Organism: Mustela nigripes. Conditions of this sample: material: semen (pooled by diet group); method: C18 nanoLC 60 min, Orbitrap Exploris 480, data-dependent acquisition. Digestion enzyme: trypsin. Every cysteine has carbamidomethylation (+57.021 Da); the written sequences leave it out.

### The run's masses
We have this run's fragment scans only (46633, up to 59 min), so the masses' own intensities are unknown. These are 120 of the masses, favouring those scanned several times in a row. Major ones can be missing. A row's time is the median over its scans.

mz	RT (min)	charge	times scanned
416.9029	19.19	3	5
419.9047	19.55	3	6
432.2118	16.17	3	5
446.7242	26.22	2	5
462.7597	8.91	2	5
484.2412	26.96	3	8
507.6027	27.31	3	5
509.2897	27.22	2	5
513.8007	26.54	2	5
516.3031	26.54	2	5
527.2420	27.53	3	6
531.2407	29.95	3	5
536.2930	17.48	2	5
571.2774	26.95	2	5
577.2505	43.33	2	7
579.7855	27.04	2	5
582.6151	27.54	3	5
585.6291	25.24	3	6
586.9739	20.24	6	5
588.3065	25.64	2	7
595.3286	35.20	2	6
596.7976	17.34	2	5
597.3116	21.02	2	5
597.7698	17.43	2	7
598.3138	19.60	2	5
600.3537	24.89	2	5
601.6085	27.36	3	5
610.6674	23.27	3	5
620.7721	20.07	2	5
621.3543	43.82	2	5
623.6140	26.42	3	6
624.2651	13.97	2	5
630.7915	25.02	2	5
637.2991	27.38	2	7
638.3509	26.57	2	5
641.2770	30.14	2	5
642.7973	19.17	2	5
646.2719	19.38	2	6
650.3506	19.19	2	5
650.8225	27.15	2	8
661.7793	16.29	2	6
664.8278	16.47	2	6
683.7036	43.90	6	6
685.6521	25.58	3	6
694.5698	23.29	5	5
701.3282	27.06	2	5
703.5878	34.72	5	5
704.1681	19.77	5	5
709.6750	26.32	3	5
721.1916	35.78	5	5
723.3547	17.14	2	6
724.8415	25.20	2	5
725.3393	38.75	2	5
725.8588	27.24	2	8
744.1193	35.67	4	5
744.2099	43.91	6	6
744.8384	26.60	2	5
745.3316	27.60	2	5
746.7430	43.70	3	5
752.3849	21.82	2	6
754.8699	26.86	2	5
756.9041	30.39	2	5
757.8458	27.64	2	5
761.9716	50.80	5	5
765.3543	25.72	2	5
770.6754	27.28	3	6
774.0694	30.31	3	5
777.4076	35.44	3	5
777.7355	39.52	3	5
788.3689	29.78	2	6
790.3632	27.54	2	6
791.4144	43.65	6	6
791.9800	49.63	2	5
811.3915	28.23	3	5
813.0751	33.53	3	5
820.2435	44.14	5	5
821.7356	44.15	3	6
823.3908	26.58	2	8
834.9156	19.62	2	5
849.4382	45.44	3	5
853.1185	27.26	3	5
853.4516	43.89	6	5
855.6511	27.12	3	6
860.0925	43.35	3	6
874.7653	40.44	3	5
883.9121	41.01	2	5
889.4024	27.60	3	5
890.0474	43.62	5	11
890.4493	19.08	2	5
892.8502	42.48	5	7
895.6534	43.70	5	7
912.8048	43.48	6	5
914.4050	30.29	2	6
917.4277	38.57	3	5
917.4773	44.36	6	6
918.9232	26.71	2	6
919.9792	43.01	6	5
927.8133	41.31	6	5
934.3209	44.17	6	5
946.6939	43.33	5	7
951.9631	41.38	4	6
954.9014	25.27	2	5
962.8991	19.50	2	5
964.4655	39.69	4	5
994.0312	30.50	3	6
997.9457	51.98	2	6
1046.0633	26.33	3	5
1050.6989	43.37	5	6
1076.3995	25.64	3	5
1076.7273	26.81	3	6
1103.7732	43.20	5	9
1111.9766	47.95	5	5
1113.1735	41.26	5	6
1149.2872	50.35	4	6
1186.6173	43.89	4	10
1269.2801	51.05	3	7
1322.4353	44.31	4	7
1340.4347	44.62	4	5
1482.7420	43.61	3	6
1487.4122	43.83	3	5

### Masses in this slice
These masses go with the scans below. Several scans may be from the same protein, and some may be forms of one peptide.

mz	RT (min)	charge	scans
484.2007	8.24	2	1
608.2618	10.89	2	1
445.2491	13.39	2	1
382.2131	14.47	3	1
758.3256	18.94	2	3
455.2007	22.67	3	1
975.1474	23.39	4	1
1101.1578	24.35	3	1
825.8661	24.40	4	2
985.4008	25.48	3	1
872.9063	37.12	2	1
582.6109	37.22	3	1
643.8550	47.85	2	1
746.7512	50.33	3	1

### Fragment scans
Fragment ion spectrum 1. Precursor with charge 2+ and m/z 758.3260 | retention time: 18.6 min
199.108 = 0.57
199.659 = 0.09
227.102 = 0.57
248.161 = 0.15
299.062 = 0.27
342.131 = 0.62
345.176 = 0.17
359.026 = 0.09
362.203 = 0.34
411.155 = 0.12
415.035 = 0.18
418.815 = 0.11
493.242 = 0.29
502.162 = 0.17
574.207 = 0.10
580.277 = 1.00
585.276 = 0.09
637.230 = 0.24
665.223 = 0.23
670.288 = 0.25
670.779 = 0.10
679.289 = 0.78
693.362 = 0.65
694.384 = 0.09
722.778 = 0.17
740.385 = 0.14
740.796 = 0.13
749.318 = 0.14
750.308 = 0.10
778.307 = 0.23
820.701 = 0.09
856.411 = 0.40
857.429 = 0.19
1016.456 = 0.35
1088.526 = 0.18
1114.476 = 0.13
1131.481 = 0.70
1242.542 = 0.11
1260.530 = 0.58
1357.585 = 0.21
Assignment: SAPEDCYISMNTK (prob. 99%)
Source protein: Disintegrin and metalloproteinase domain-containing protein 1a-like (LOC101675707, A0A8U0MSB5, Mustela putorius)
Peaks accounted for: 248.161 = y2 | 362.203 = y3 | 493.242 = y4 | 580.277 = y5 | 693.362 = y6 | 856.411 = y7 | 1016.456 = y8 | 1131.481 = y9 | 1260.530 = y10 | 1357.585 = y11 | 679.289 = y11²⁺ | 345.176 = y3-NH3 | 1114.476 = y9-NH3 | 670.288 = y11-H2O²⁺ | 670.779 = y11-NH3²⁺ | 749.318 = p-H2O²⁺ | 199.108 = int PE-CO | 227.102 = int PE | 342.131 = int PED | 502.162 = int PEDC | 665.223 = int PEDCY | 778.307 = int PEDCYI

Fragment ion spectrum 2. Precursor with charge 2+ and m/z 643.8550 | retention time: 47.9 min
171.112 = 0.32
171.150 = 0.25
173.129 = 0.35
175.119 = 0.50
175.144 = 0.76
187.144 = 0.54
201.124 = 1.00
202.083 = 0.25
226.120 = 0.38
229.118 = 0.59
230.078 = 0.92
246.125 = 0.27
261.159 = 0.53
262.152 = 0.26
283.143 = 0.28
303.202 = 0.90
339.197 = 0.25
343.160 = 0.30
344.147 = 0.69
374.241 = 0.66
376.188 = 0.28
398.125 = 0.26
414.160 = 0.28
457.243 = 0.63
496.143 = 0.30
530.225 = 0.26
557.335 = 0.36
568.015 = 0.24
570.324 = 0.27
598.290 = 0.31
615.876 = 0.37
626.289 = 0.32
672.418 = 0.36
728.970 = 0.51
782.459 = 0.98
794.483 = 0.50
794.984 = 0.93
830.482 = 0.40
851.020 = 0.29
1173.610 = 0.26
Assignment: LDDLFLIFYK (prob. 99%)
Source protein: Serine/threonine-protein phosphatase with EF-hands (PPEF1, M3XV16, Mustela putorius)
Peaks accounted for: 457.243 = y3 | 570.324 = y4 | 1173.610 = y9 | 229.118 = b2 | 344.147 = b3 | 830.482 = b7 | 201.124 = a2 | 374.241 = int LFL | 376.188 = int DLF

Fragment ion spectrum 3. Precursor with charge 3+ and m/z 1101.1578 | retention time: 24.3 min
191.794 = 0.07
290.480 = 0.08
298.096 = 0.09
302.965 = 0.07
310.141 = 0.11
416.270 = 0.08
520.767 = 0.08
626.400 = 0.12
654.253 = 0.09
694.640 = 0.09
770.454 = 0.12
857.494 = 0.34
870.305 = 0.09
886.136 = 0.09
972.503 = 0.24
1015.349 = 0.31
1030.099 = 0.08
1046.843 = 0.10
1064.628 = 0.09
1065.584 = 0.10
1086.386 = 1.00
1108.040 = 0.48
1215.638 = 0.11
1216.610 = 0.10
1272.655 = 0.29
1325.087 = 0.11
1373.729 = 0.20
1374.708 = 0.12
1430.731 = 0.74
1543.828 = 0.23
Assignment: HCHCEAGYAPPDCTTIGTGGSVDSGSPILQR with an M+1 precursor (prob. 90%)
Source protein: Disintegrin and metalloproteinase domain-containing protein 1a-like (LOC101675707, A0A8U0MSB5, Mustela putorius)
Peaks accounted for: 416.270 = y3 | 626.400 = y5 | 770.454 = y7 | 857.494 = y8 | 972.503 = y9 | 1215.638 = y12 | 1272.655 = y13 | 1373.729 = y14 | 1430.731 = y15 | 1543.828 = y16 | 1108.040 = y22²⁺ | 298.096 = b2 | 1015.349 = b8 | 1086.386 = b9 | 870.305 = b15-H2O²⁺ | 310.141 = int PPD

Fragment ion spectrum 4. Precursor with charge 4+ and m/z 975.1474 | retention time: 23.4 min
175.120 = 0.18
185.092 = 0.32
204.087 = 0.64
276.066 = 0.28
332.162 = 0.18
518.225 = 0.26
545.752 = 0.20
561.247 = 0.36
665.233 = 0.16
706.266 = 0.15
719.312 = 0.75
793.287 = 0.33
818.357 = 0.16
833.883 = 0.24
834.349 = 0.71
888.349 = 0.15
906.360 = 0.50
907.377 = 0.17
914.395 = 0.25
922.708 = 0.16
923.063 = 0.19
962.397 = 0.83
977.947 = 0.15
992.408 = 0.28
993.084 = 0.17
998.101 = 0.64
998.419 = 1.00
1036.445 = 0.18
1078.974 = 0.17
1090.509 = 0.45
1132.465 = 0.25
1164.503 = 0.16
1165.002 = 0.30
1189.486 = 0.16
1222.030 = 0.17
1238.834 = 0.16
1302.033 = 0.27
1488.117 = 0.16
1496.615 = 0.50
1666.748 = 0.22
Assignment: SPFGECDLPEYCDGNSDKCPTNTYKQDGTPCER (prob. 99%)
Source protein: Disintegrin and metalloproteinase domain-containing protein 1a-like (LOC101675707, A0A8U0MSB5, Mustela putorius)
Peaks accounted for: 175.120 = y1 | 561.247 = y4 | 719.312 = y6 | 834.349 = y7 | 962.397 = y8 | 1090.509 = y9 | 545.752 = y9²⁺ | 1666.748 = y14 | 833.883 = y14²⁺ | 977.947 = y16²⁺ | 1078.974 = y18²⁺ | 1164.503 = y20²⁺ | 1222.030 = y21²⁺ | 1302.033 = y22²⁺ | 922.708 = y23³⁺ | 1496.615 = y25²⁺ | 1189.486 = y30³⁺ | 185.092 = b2 | 332.162 = b3 | 518.225 = b5 | 793.287 = b7 | 906.360 = b8 | 1132.465 = b10 | 1488.117 = y25-NH3²⁺ | 888.349 = b8-H2O | 276.066 = int CD | 1165.002 = y20²⁺ M+1

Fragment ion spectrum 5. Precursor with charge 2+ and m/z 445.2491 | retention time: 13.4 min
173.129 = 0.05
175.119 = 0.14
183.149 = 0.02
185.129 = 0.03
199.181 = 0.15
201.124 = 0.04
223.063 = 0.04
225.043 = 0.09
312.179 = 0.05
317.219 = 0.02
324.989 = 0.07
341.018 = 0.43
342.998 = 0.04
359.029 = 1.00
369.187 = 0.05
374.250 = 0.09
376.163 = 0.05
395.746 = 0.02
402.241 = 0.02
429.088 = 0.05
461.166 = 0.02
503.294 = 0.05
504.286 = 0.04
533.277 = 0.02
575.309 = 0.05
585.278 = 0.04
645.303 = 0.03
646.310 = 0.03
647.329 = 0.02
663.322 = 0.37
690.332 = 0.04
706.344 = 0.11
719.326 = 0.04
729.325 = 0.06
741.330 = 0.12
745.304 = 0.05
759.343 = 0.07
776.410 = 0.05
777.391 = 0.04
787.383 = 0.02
Assignment: LICTNIR (prob. 95%)
Source protein: a variant or close relative of Disintegrin and metalloproteinase domain-containing protein 1a-like (LOC101675707, A0A8U0MSB5, Mustela putorius)
Peaks accounted for: 175.119 = y1 | 402.241 = y3 | 503.294 = y4 | 663.322 = y5 | 776.410 = y6 | 585.278 = b5-NH3 | 199.181 = a2

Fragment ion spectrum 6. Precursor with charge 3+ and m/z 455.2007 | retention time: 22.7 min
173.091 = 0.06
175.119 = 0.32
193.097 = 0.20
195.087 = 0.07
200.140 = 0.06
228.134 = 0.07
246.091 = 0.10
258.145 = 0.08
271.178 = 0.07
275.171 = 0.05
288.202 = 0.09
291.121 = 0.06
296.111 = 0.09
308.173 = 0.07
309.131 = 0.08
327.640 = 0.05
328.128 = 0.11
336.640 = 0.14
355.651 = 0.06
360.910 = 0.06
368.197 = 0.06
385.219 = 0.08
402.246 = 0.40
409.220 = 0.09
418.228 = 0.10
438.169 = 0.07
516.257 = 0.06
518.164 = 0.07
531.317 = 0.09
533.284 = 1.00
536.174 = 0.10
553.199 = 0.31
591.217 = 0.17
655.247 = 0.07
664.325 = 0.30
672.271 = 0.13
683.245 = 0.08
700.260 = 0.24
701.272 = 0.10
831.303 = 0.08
Assignment: GNHEDFMMNLR (prob. 99%)
Source protein: Serine/threonine-protein phosphatase with EF-hands (PPEF1, M3XV16, Mustela putorius)
Peaks accounted for: 175.119 = y1 | 288.202 = y2 | 402.246 = y3 | 533.284 = y4 | 664.325 = y5 | 309.131 = b3 | 438.169 = b4 | 553.199 = b5 | 700.260 = b6 | 831.303 = b7 | 271.178 = y2-NH3 | 385.219 = y3-NH3 | 516.257 = y4-NH3 | 291.121 = b3-H2O | 536.174 = b5-NH3 | 683.245 = b6-NH3 | 672.271 = a6 | 200.140 = int NL-CO | 228.134 = int NL | 246.091 = int MN

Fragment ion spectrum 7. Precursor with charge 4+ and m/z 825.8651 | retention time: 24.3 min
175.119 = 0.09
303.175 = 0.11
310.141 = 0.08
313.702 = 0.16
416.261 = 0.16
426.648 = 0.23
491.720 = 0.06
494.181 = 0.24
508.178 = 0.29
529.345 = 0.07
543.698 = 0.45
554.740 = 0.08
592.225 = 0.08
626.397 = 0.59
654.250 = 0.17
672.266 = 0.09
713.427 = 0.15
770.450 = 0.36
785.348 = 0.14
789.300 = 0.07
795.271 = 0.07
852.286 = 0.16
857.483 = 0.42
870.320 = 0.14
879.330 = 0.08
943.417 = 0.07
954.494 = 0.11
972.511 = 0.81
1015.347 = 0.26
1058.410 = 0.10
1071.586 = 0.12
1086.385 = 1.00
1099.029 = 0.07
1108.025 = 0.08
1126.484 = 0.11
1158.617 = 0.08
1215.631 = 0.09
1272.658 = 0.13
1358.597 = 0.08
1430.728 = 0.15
Assignment: HCHCEAGYAPPDCTTIGTGGSVDSGSPILQR (prob. 99%)
Source protein: Disintegrin and metalloproteinase domain-containing protein 1a-like (LOC101675707, A0A8U0MSB5, Mustela putorius)
Peaks accounted for: 175.119 = y1 | 303.175 = y2 | 416.261 = y3 | 529.345 = y4 | 626.397 = y5 | 313.702 = y5²⁺ | 713.427 = y6 | 770.450 = y7 | 857.483 = y8 | 972.511 = y9 | 1071.586 = y10 | 1158.617 = y11 | 1215.631 = y12 | 1272.658 = y13 | 1430.728 = y15 | 1108.025 = y22²⁺ | 795.271 = b6 | 852.286 = b7 | 426.648 = b7²⁺ | 1015.347 = b8 | 508.178 = b8²⁺ | 1086.385 = b9 | 543.698 = b9²⁺ | 592.225 = b10²⁺ | 879.330 = b15²⁺ | 954.494 = y9-H2O | 1099.029 = y22-H2O²⁺ | 870.320 = b15-H2O²⁺ | 310.141 = int PPD | 672.266 = int PPDCTT

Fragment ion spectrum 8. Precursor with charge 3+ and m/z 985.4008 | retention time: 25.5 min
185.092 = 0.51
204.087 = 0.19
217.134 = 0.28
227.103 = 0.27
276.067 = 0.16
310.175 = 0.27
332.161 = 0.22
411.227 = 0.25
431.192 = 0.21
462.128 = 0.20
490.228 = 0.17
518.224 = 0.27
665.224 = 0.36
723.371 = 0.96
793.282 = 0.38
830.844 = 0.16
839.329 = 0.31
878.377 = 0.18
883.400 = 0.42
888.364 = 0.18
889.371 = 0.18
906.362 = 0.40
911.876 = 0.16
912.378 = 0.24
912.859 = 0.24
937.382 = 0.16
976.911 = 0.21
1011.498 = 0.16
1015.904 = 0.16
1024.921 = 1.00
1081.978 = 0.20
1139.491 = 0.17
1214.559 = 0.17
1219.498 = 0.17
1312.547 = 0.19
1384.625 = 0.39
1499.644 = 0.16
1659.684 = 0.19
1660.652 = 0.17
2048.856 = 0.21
Relative to scan 4, the neutral mass is about 943.38 Da lighter. The peaks in common include scan 4's b2, b3, b5, b7 and b8. Moved by the same mass, divided by the ion's charge: that scan's y14 to 723.371 (y6 here), y25²⁺ to 1024.921 (y17²⁺ here).
Assignment: SPFGECDLPEYCDGNSDKCPTNTYK (prob. 99%)
Source protein: Disintegrin and metalloproteinase domain-containing protein 1a-like (LOC101675707, A0A8U0MSB5, Mustela putorius)
Peaks accounted for: 310.175 = y2 | 411.227 = y3 | 723.371 = y6 | 883.400 = y7 | 1011.498 = y8 | 1384.625 = y12 | 1499.644 = y13 | 1659.684 = y14 | 911.876 = y15²⁺ | 2048.856 = y17 | 1024.921 = y17²⁺ | 185.092 = b2 | 332.161 = b3 | 518.224 = b5 | 793.282 = b7 | 906.362 = b8 | 1015.904 = y17-H2O²⁺ | 888.364 = b8-H2O | 490.228 = a5 | 878.377 = a8 | 227.103 = int PE | 276.067 = int CD | 431.192 = int PFGE | 462.128 = int GECD | 665.224 = int PEYCD | 889.371 = b8-H2O M+1 | 912.378 = y15²⁺ M+1

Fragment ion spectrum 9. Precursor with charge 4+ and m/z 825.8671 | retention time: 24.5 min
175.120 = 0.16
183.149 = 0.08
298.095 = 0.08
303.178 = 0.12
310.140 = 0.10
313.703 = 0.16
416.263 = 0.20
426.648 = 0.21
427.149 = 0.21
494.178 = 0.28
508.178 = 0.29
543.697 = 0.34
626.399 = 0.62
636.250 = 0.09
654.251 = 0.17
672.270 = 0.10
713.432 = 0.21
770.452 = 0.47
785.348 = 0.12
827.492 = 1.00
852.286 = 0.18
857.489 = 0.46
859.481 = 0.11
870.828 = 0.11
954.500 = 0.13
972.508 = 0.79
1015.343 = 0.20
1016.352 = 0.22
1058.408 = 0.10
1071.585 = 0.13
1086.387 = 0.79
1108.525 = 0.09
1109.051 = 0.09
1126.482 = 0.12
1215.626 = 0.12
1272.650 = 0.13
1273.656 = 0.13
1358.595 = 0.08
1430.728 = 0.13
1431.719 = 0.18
Same precursor as scan 7 and at about the same time. Shared peaks include that scan's y6, y7, y8, y9, y10, y12, y13 and y15.
Assignment: HCHCEAGYAPPDCTTIGTGGSVDSGSPILQR (prob. 99%)
Source protein: Disintegrin and metalloproteinase domain-containing protein 1a-like (LOC101675707, A0A8U0MSB5, Mustela putorius)
Peaks accounted for: 175.120 = y1 | 303.178 = y2 | 416.263 = y3 | 626.399 = y5 | 313.703 = y5²⁺ | 713.432 = y6 | 770.452 = y7 | 857.489 = y8 | 972.508 = y9 | 1071.585 = y10 | 1215.626 = y12 | 1272.650 = y13 | 1430.728 = y15 | 298.095 = b2 | 852.286 = b7 | 426.648 = b7²⁺ | 1015.343 = b8 | 508.178 = b8²⁺ | 1086.387 = b9 | 543.697 = b9²⁺ | 954.500 = y9-H2O | 310.140 = int PPD | 672.270 = int PPDCTT | 427.149 = b7²⁺ M+1 | 1016.352 = b8 M+1 | 1273.656 = y13 M+1 | 1431.719 = y15 M+1

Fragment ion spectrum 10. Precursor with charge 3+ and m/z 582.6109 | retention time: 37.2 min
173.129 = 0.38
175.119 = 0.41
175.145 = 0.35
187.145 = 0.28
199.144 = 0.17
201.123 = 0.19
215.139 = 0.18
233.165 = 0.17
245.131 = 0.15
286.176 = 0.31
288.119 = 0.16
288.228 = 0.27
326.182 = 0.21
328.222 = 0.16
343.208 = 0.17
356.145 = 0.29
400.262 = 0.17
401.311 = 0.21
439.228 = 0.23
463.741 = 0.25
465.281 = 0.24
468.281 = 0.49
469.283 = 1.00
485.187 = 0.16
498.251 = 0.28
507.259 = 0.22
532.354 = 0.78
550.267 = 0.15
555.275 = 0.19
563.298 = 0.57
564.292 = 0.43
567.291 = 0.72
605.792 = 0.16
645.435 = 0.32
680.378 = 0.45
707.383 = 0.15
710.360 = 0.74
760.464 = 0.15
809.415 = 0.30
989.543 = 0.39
Assignment: TADFQCVNVFGYPAR with an M+1 precursor (prob. 90%)
Source protein: Disintegrin and metalloproteinase domain-containing protein 1a-like (LOC101675707, A0A8U0MSB5, Mustela putorius)
Peaks accounted for: 175.119 = y1 | 343.208 = y3 | 563.298 = y5 | 710.360 = y6 | 288.119 = b3 | 326.182 = y3-NH3 | 245.131 = y4-NH3²⁺

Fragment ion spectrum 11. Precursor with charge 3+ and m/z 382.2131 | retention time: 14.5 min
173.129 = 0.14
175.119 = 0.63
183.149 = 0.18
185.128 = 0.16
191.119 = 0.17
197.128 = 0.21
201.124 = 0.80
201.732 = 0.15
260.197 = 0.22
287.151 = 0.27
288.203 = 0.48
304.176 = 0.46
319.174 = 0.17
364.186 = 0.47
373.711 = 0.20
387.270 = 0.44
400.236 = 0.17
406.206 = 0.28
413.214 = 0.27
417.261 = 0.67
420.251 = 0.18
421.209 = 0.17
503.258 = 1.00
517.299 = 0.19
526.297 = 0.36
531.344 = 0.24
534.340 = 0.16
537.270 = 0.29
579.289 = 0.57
Assignment: FRIPQPSSGR (prob. 95%)
Source protein: Uncharacterized protein (M3YE34, Mustela putorius)
Peaks accounted for: 175.119 = y1 | 319.174 = y3 | 406.206 = y4 | 503.258 = y5 | 304.176 = b2 | 417.261 = b3 | 287.151 = b2-NH3 | 400.236 = b3-NH3

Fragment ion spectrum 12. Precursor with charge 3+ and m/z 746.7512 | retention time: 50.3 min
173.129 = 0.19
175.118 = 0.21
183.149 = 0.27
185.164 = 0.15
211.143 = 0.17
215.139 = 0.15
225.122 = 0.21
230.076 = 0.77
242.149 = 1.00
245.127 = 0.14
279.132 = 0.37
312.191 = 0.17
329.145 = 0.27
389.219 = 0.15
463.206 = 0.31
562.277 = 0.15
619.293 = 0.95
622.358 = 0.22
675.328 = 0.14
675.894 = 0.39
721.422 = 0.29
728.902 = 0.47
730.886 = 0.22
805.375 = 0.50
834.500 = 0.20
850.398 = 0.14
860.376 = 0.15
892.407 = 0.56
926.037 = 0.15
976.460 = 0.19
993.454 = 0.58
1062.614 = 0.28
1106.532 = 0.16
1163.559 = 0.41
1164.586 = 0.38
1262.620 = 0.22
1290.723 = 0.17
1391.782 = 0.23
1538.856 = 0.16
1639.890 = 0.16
Assignment: LQFPLTFTDIDLLVEAFKK (prob. 99%)
Source protein: Serine/threonine-protein phosphatase with EF-hands (PPEF1, M3XV16, Mustela putorius)
Peaks accounted for: 622.358 = y5 | 721.422 = y6 | 834.500 = y7 | 1062.614 = y9 | 1290.723 = y11 | 1391.782 = y12 | 1538.856 = y13 | 1639.890 = y14 | 242.149 = b2 | 389.219 = b3 | 225.122 = b2-NH3 | 312.191 = int PLT | 675.328 = int PLTFTD
Another precursor seems to contribute: DNVANTYVVVGITSWGVGCAR (3+, m/z 746.70): 175.118 = y1 | 230.076 = b2 | 329.145 = b3 | 463.206 = y4 | 562.277 = y5 | 619.293 = y6 | 805.375 = y7 | 892.407 = y8 | 993.454 = y9 | 1106.532 = y10 | 1163.559 = y11 | 1262.620 = y12

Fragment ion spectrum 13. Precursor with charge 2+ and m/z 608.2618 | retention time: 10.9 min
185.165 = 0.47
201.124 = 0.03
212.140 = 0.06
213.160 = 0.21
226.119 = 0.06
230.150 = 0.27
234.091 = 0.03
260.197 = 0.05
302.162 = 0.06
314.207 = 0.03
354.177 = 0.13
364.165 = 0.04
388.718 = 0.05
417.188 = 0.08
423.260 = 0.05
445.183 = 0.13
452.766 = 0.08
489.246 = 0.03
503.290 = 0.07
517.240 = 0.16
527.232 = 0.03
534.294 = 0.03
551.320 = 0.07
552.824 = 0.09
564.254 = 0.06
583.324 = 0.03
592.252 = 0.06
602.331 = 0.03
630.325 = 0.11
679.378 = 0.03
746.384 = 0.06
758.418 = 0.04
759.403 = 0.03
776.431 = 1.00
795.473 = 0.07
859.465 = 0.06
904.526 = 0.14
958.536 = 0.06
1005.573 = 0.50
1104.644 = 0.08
Assignment: CTAENIYCGK (prob. 60%)
Source protein: Disintegrin and metalloproteinase domain-containing protein 1a-like (LOC101675707, A0A8U0MSB5, Mustela putorius), if the peptide is right
Peaks accounted for: 364.165 = y3 | 527.232 = y4 | 234.091 = a2

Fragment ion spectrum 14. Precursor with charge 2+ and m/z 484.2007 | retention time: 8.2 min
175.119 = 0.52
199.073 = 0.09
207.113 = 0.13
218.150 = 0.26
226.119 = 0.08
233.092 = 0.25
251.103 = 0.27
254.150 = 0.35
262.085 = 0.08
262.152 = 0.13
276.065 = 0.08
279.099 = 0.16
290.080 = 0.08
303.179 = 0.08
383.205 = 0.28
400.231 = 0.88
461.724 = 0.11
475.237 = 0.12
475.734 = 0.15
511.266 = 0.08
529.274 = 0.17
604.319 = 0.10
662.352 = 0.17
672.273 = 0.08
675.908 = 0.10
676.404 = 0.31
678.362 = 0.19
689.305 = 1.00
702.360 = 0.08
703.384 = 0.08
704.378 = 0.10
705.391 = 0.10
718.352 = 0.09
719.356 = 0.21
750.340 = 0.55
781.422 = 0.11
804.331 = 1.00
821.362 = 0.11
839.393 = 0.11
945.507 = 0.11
Assignment: YDCEPQR (prob. 99%)
Source protein: Disintegrin and metalloproteinase domain-containing protein 1a-like (LOC101675707, A0A8U0MSB5, Mustela putorius)
Peaks accounted for: 175.119 = y1 | 303.179 = y2 | 400.231 = y3 | 529.274 = y4 | 689.305 = y5 | 804.331 = y6 | 279.099 = b2 | 383.205 = y3-NH3 | 511.266 = y4-H2O | 672.273 = y5-NH3 | 251.103 = a2 | 226.119 = int PQ | 262.085 = int CE-CO | 276.065 = int DC | 290.080 = int CE

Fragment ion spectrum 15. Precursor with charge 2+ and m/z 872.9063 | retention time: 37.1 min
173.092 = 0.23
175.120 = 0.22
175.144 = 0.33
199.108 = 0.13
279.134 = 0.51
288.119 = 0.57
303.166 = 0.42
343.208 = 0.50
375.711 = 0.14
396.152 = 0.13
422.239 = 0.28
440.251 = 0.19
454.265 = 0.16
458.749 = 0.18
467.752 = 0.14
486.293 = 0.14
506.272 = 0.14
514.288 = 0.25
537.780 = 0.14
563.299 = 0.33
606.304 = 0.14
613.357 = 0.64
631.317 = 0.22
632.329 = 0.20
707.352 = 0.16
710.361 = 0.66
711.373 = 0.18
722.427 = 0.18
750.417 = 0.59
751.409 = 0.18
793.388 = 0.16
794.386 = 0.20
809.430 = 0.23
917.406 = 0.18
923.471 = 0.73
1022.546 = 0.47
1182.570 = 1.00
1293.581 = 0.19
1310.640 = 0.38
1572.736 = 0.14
Assignment: TADFQCVNVFGYPAR (prob. 99%)
Source protein: Disintegrin and metalloproteinase domain-containing protein 1a-like (LOC101675707, A0A8U0MSB5, Mustela putorius)
Peaks accounted for: 175.120 = y1 | 343.208 = y3 | 506.272 = y4 | 563.299 = y5 | 710.361 = y6 | 809.430 = y7 | 923.471 = y8 | 1022.546 = y9 | 1182.570 = y10 | 1310.640 = y11 | 1572.736 = y13 | 173.092 = b2 | 288.119 = b3

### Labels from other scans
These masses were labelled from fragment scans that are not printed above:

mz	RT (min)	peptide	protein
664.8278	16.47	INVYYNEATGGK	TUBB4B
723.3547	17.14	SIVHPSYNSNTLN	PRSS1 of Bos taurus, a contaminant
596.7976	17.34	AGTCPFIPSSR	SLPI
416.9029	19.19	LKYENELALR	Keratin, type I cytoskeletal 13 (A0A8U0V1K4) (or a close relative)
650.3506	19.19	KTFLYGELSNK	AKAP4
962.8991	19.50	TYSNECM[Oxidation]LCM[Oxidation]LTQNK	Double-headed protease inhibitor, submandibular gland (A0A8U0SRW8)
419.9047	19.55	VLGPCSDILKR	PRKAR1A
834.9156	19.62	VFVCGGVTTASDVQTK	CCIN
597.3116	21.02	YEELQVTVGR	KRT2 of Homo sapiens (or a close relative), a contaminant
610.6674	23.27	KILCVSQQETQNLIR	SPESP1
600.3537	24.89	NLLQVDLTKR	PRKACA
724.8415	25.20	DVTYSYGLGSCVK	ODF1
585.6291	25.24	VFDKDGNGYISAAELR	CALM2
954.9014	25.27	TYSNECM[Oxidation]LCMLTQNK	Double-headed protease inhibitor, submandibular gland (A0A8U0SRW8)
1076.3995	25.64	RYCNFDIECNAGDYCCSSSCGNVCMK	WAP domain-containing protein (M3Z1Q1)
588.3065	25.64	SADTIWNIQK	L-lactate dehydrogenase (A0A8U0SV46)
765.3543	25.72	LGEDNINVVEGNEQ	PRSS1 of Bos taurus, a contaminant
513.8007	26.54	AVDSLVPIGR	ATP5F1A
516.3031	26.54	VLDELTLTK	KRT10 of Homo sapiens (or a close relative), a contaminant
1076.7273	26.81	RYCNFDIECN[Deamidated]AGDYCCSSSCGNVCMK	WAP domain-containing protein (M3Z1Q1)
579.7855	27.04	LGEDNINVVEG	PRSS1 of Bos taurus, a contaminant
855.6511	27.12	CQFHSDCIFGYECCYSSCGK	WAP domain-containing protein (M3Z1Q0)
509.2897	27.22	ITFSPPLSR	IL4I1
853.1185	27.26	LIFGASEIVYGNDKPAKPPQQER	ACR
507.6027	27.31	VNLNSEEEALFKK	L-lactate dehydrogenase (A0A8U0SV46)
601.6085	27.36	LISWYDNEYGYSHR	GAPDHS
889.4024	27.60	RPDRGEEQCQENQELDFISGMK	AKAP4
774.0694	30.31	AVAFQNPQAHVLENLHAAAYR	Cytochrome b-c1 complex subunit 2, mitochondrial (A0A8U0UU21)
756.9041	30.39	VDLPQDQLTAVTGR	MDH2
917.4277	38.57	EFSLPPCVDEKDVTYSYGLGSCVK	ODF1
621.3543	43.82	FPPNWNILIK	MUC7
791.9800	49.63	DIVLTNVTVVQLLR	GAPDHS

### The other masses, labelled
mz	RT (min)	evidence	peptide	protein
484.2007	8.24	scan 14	YDCEPQR	Disintegrin and metalloproteinase domain-containing protein 1a-like (A0A8U0MSB5)
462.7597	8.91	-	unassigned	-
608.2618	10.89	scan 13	CTAENIYCGK (uncertain)	Disintegrin and metalloproteinase domain-containing protein 1a-like (A0A8U0MSB5), if the peptide is right
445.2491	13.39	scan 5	LICTNIR	a variant or close relative of Disintegrin and metalloproteinase domain-containing protein 1a-like (A0A8U0MSB5)
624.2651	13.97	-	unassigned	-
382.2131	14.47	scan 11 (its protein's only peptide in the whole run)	FRIPQPSSGR	Uncharacterized protein (M3YE34) (rests on one peptide)
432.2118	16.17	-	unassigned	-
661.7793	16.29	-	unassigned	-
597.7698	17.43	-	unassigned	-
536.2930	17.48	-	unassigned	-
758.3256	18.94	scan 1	SAPEDCYISMNTK	Disintegrin and metalloproteinase domain-containing protein 1a-like (A0A8U0MSB5)
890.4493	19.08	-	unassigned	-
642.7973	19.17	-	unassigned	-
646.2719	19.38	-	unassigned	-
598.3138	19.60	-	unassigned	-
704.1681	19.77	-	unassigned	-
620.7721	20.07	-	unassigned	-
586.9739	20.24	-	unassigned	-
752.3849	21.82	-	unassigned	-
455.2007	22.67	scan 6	GNHEDFMMNLR	PPEF1
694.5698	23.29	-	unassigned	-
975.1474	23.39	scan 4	SPFGECDLPEYCDGNSDKCPTNTYKQDGTPCER	Disintegrin and metalloproteinase domain-containing protein 1a-like (A0A8U0MSB5)
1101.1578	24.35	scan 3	HCHCEAGYAPPDCTTIGTGGSVDSGSPILQR with an M+1 precursor	Disintegrin and metalloproteinase domain-containing protein 1a-like (A0A8U0MSB5)
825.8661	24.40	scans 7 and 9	HCHCEAGYAPPDCTTIGTGGSVDSGSPILQR	Disintegrin and metalloproteinase domain-containing protein 1a-like (A0A8U0MSB5)
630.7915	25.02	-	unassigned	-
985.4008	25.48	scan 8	SPFGECDLPEYCDGNSDKCPTNTYK	Disintegrin and metalloproteinase domain-containing protein 1a-like (A0A8U0MSB5)
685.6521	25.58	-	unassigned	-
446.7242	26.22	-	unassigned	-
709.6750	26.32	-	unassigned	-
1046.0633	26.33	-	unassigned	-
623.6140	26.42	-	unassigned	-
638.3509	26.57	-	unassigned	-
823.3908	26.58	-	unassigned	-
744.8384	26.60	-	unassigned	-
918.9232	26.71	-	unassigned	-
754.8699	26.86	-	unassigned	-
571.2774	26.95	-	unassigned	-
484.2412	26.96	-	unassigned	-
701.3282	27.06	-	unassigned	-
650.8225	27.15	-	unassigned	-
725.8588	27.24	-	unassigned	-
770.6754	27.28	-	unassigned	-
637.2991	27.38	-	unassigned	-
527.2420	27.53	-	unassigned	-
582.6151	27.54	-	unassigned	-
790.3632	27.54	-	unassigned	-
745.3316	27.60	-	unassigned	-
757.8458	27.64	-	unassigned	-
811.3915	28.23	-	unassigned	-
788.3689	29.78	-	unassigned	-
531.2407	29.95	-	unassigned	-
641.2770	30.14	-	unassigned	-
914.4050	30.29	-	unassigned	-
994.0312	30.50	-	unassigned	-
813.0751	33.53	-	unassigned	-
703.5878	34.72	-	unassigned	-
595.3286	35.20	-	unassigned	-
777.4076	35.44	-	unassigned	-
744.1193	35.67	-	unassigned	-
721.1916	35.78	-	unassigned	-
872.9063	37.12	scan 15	TADFQCVNVFGYPAR	Disintegrin and metalloproteinase domain-containing protein 1a-like (A0A8U0MSB5)
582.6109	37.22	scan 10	TADFQCVNVFGYPAR with an M+1 precursor	Disintegrin and metalloproteinase domain-containing protein 1a-like (A0A8U0MSB5)
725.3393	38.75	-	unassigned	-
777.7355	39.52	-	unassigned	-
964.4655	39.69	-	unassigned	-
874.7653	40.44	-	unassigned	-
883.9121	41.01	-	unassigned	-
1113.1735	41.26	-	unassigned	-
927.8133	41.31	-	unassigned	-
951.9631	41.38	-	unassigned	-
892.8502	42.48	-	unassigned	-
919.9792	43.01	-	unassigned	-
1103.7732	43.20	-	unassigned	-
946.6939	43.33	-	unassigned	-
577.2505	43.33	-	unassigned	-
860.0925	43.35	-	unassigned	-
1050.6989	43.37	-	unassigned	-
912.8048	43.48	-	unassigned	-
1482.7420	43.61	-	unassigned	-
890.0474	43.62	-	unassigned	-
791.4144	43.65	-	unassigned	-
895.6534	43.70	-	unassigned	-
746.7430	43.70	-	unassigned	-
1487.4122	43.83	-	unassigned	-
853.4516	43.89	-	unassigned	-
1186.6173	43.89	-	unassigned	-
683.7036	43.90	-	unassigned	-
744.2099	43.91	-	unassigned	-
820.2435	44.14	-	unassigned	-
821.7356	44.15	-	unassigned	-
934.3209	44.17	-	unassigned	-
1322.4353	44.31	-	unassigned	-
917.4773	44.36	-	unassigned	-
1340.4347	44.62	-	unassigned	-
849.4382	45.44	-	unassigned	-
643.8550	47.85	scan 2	LDDLFLIFYK	PPEF1
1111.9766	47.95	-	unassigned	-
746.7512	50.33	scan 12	LQFPLTFTDIDLLVEAFKK	PPEF1
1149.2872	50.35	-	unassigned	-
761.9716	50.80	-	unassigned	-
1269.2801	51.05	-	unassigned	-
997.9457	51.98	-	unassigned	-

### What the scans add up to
- Scans 1, 3, 4, 5, 7, 8, 9, 10, 14 and 15: 7 peptides of Disintegrin and metalloproteinase domain-containing protein 1a-like (LOC101675707, A0A8U0MSB5, Mustela putorius) or of its close relatives. Scan 13 may belong here too.
- Scans 2, 6 and 12: 3 peptides of Serine/threonine-protein phosphatase with EF-hands (PPEF1, M3XV16, Mustela putorius). These scans cover residues 122-140, 187-196 and 242-252 of its 661 residues.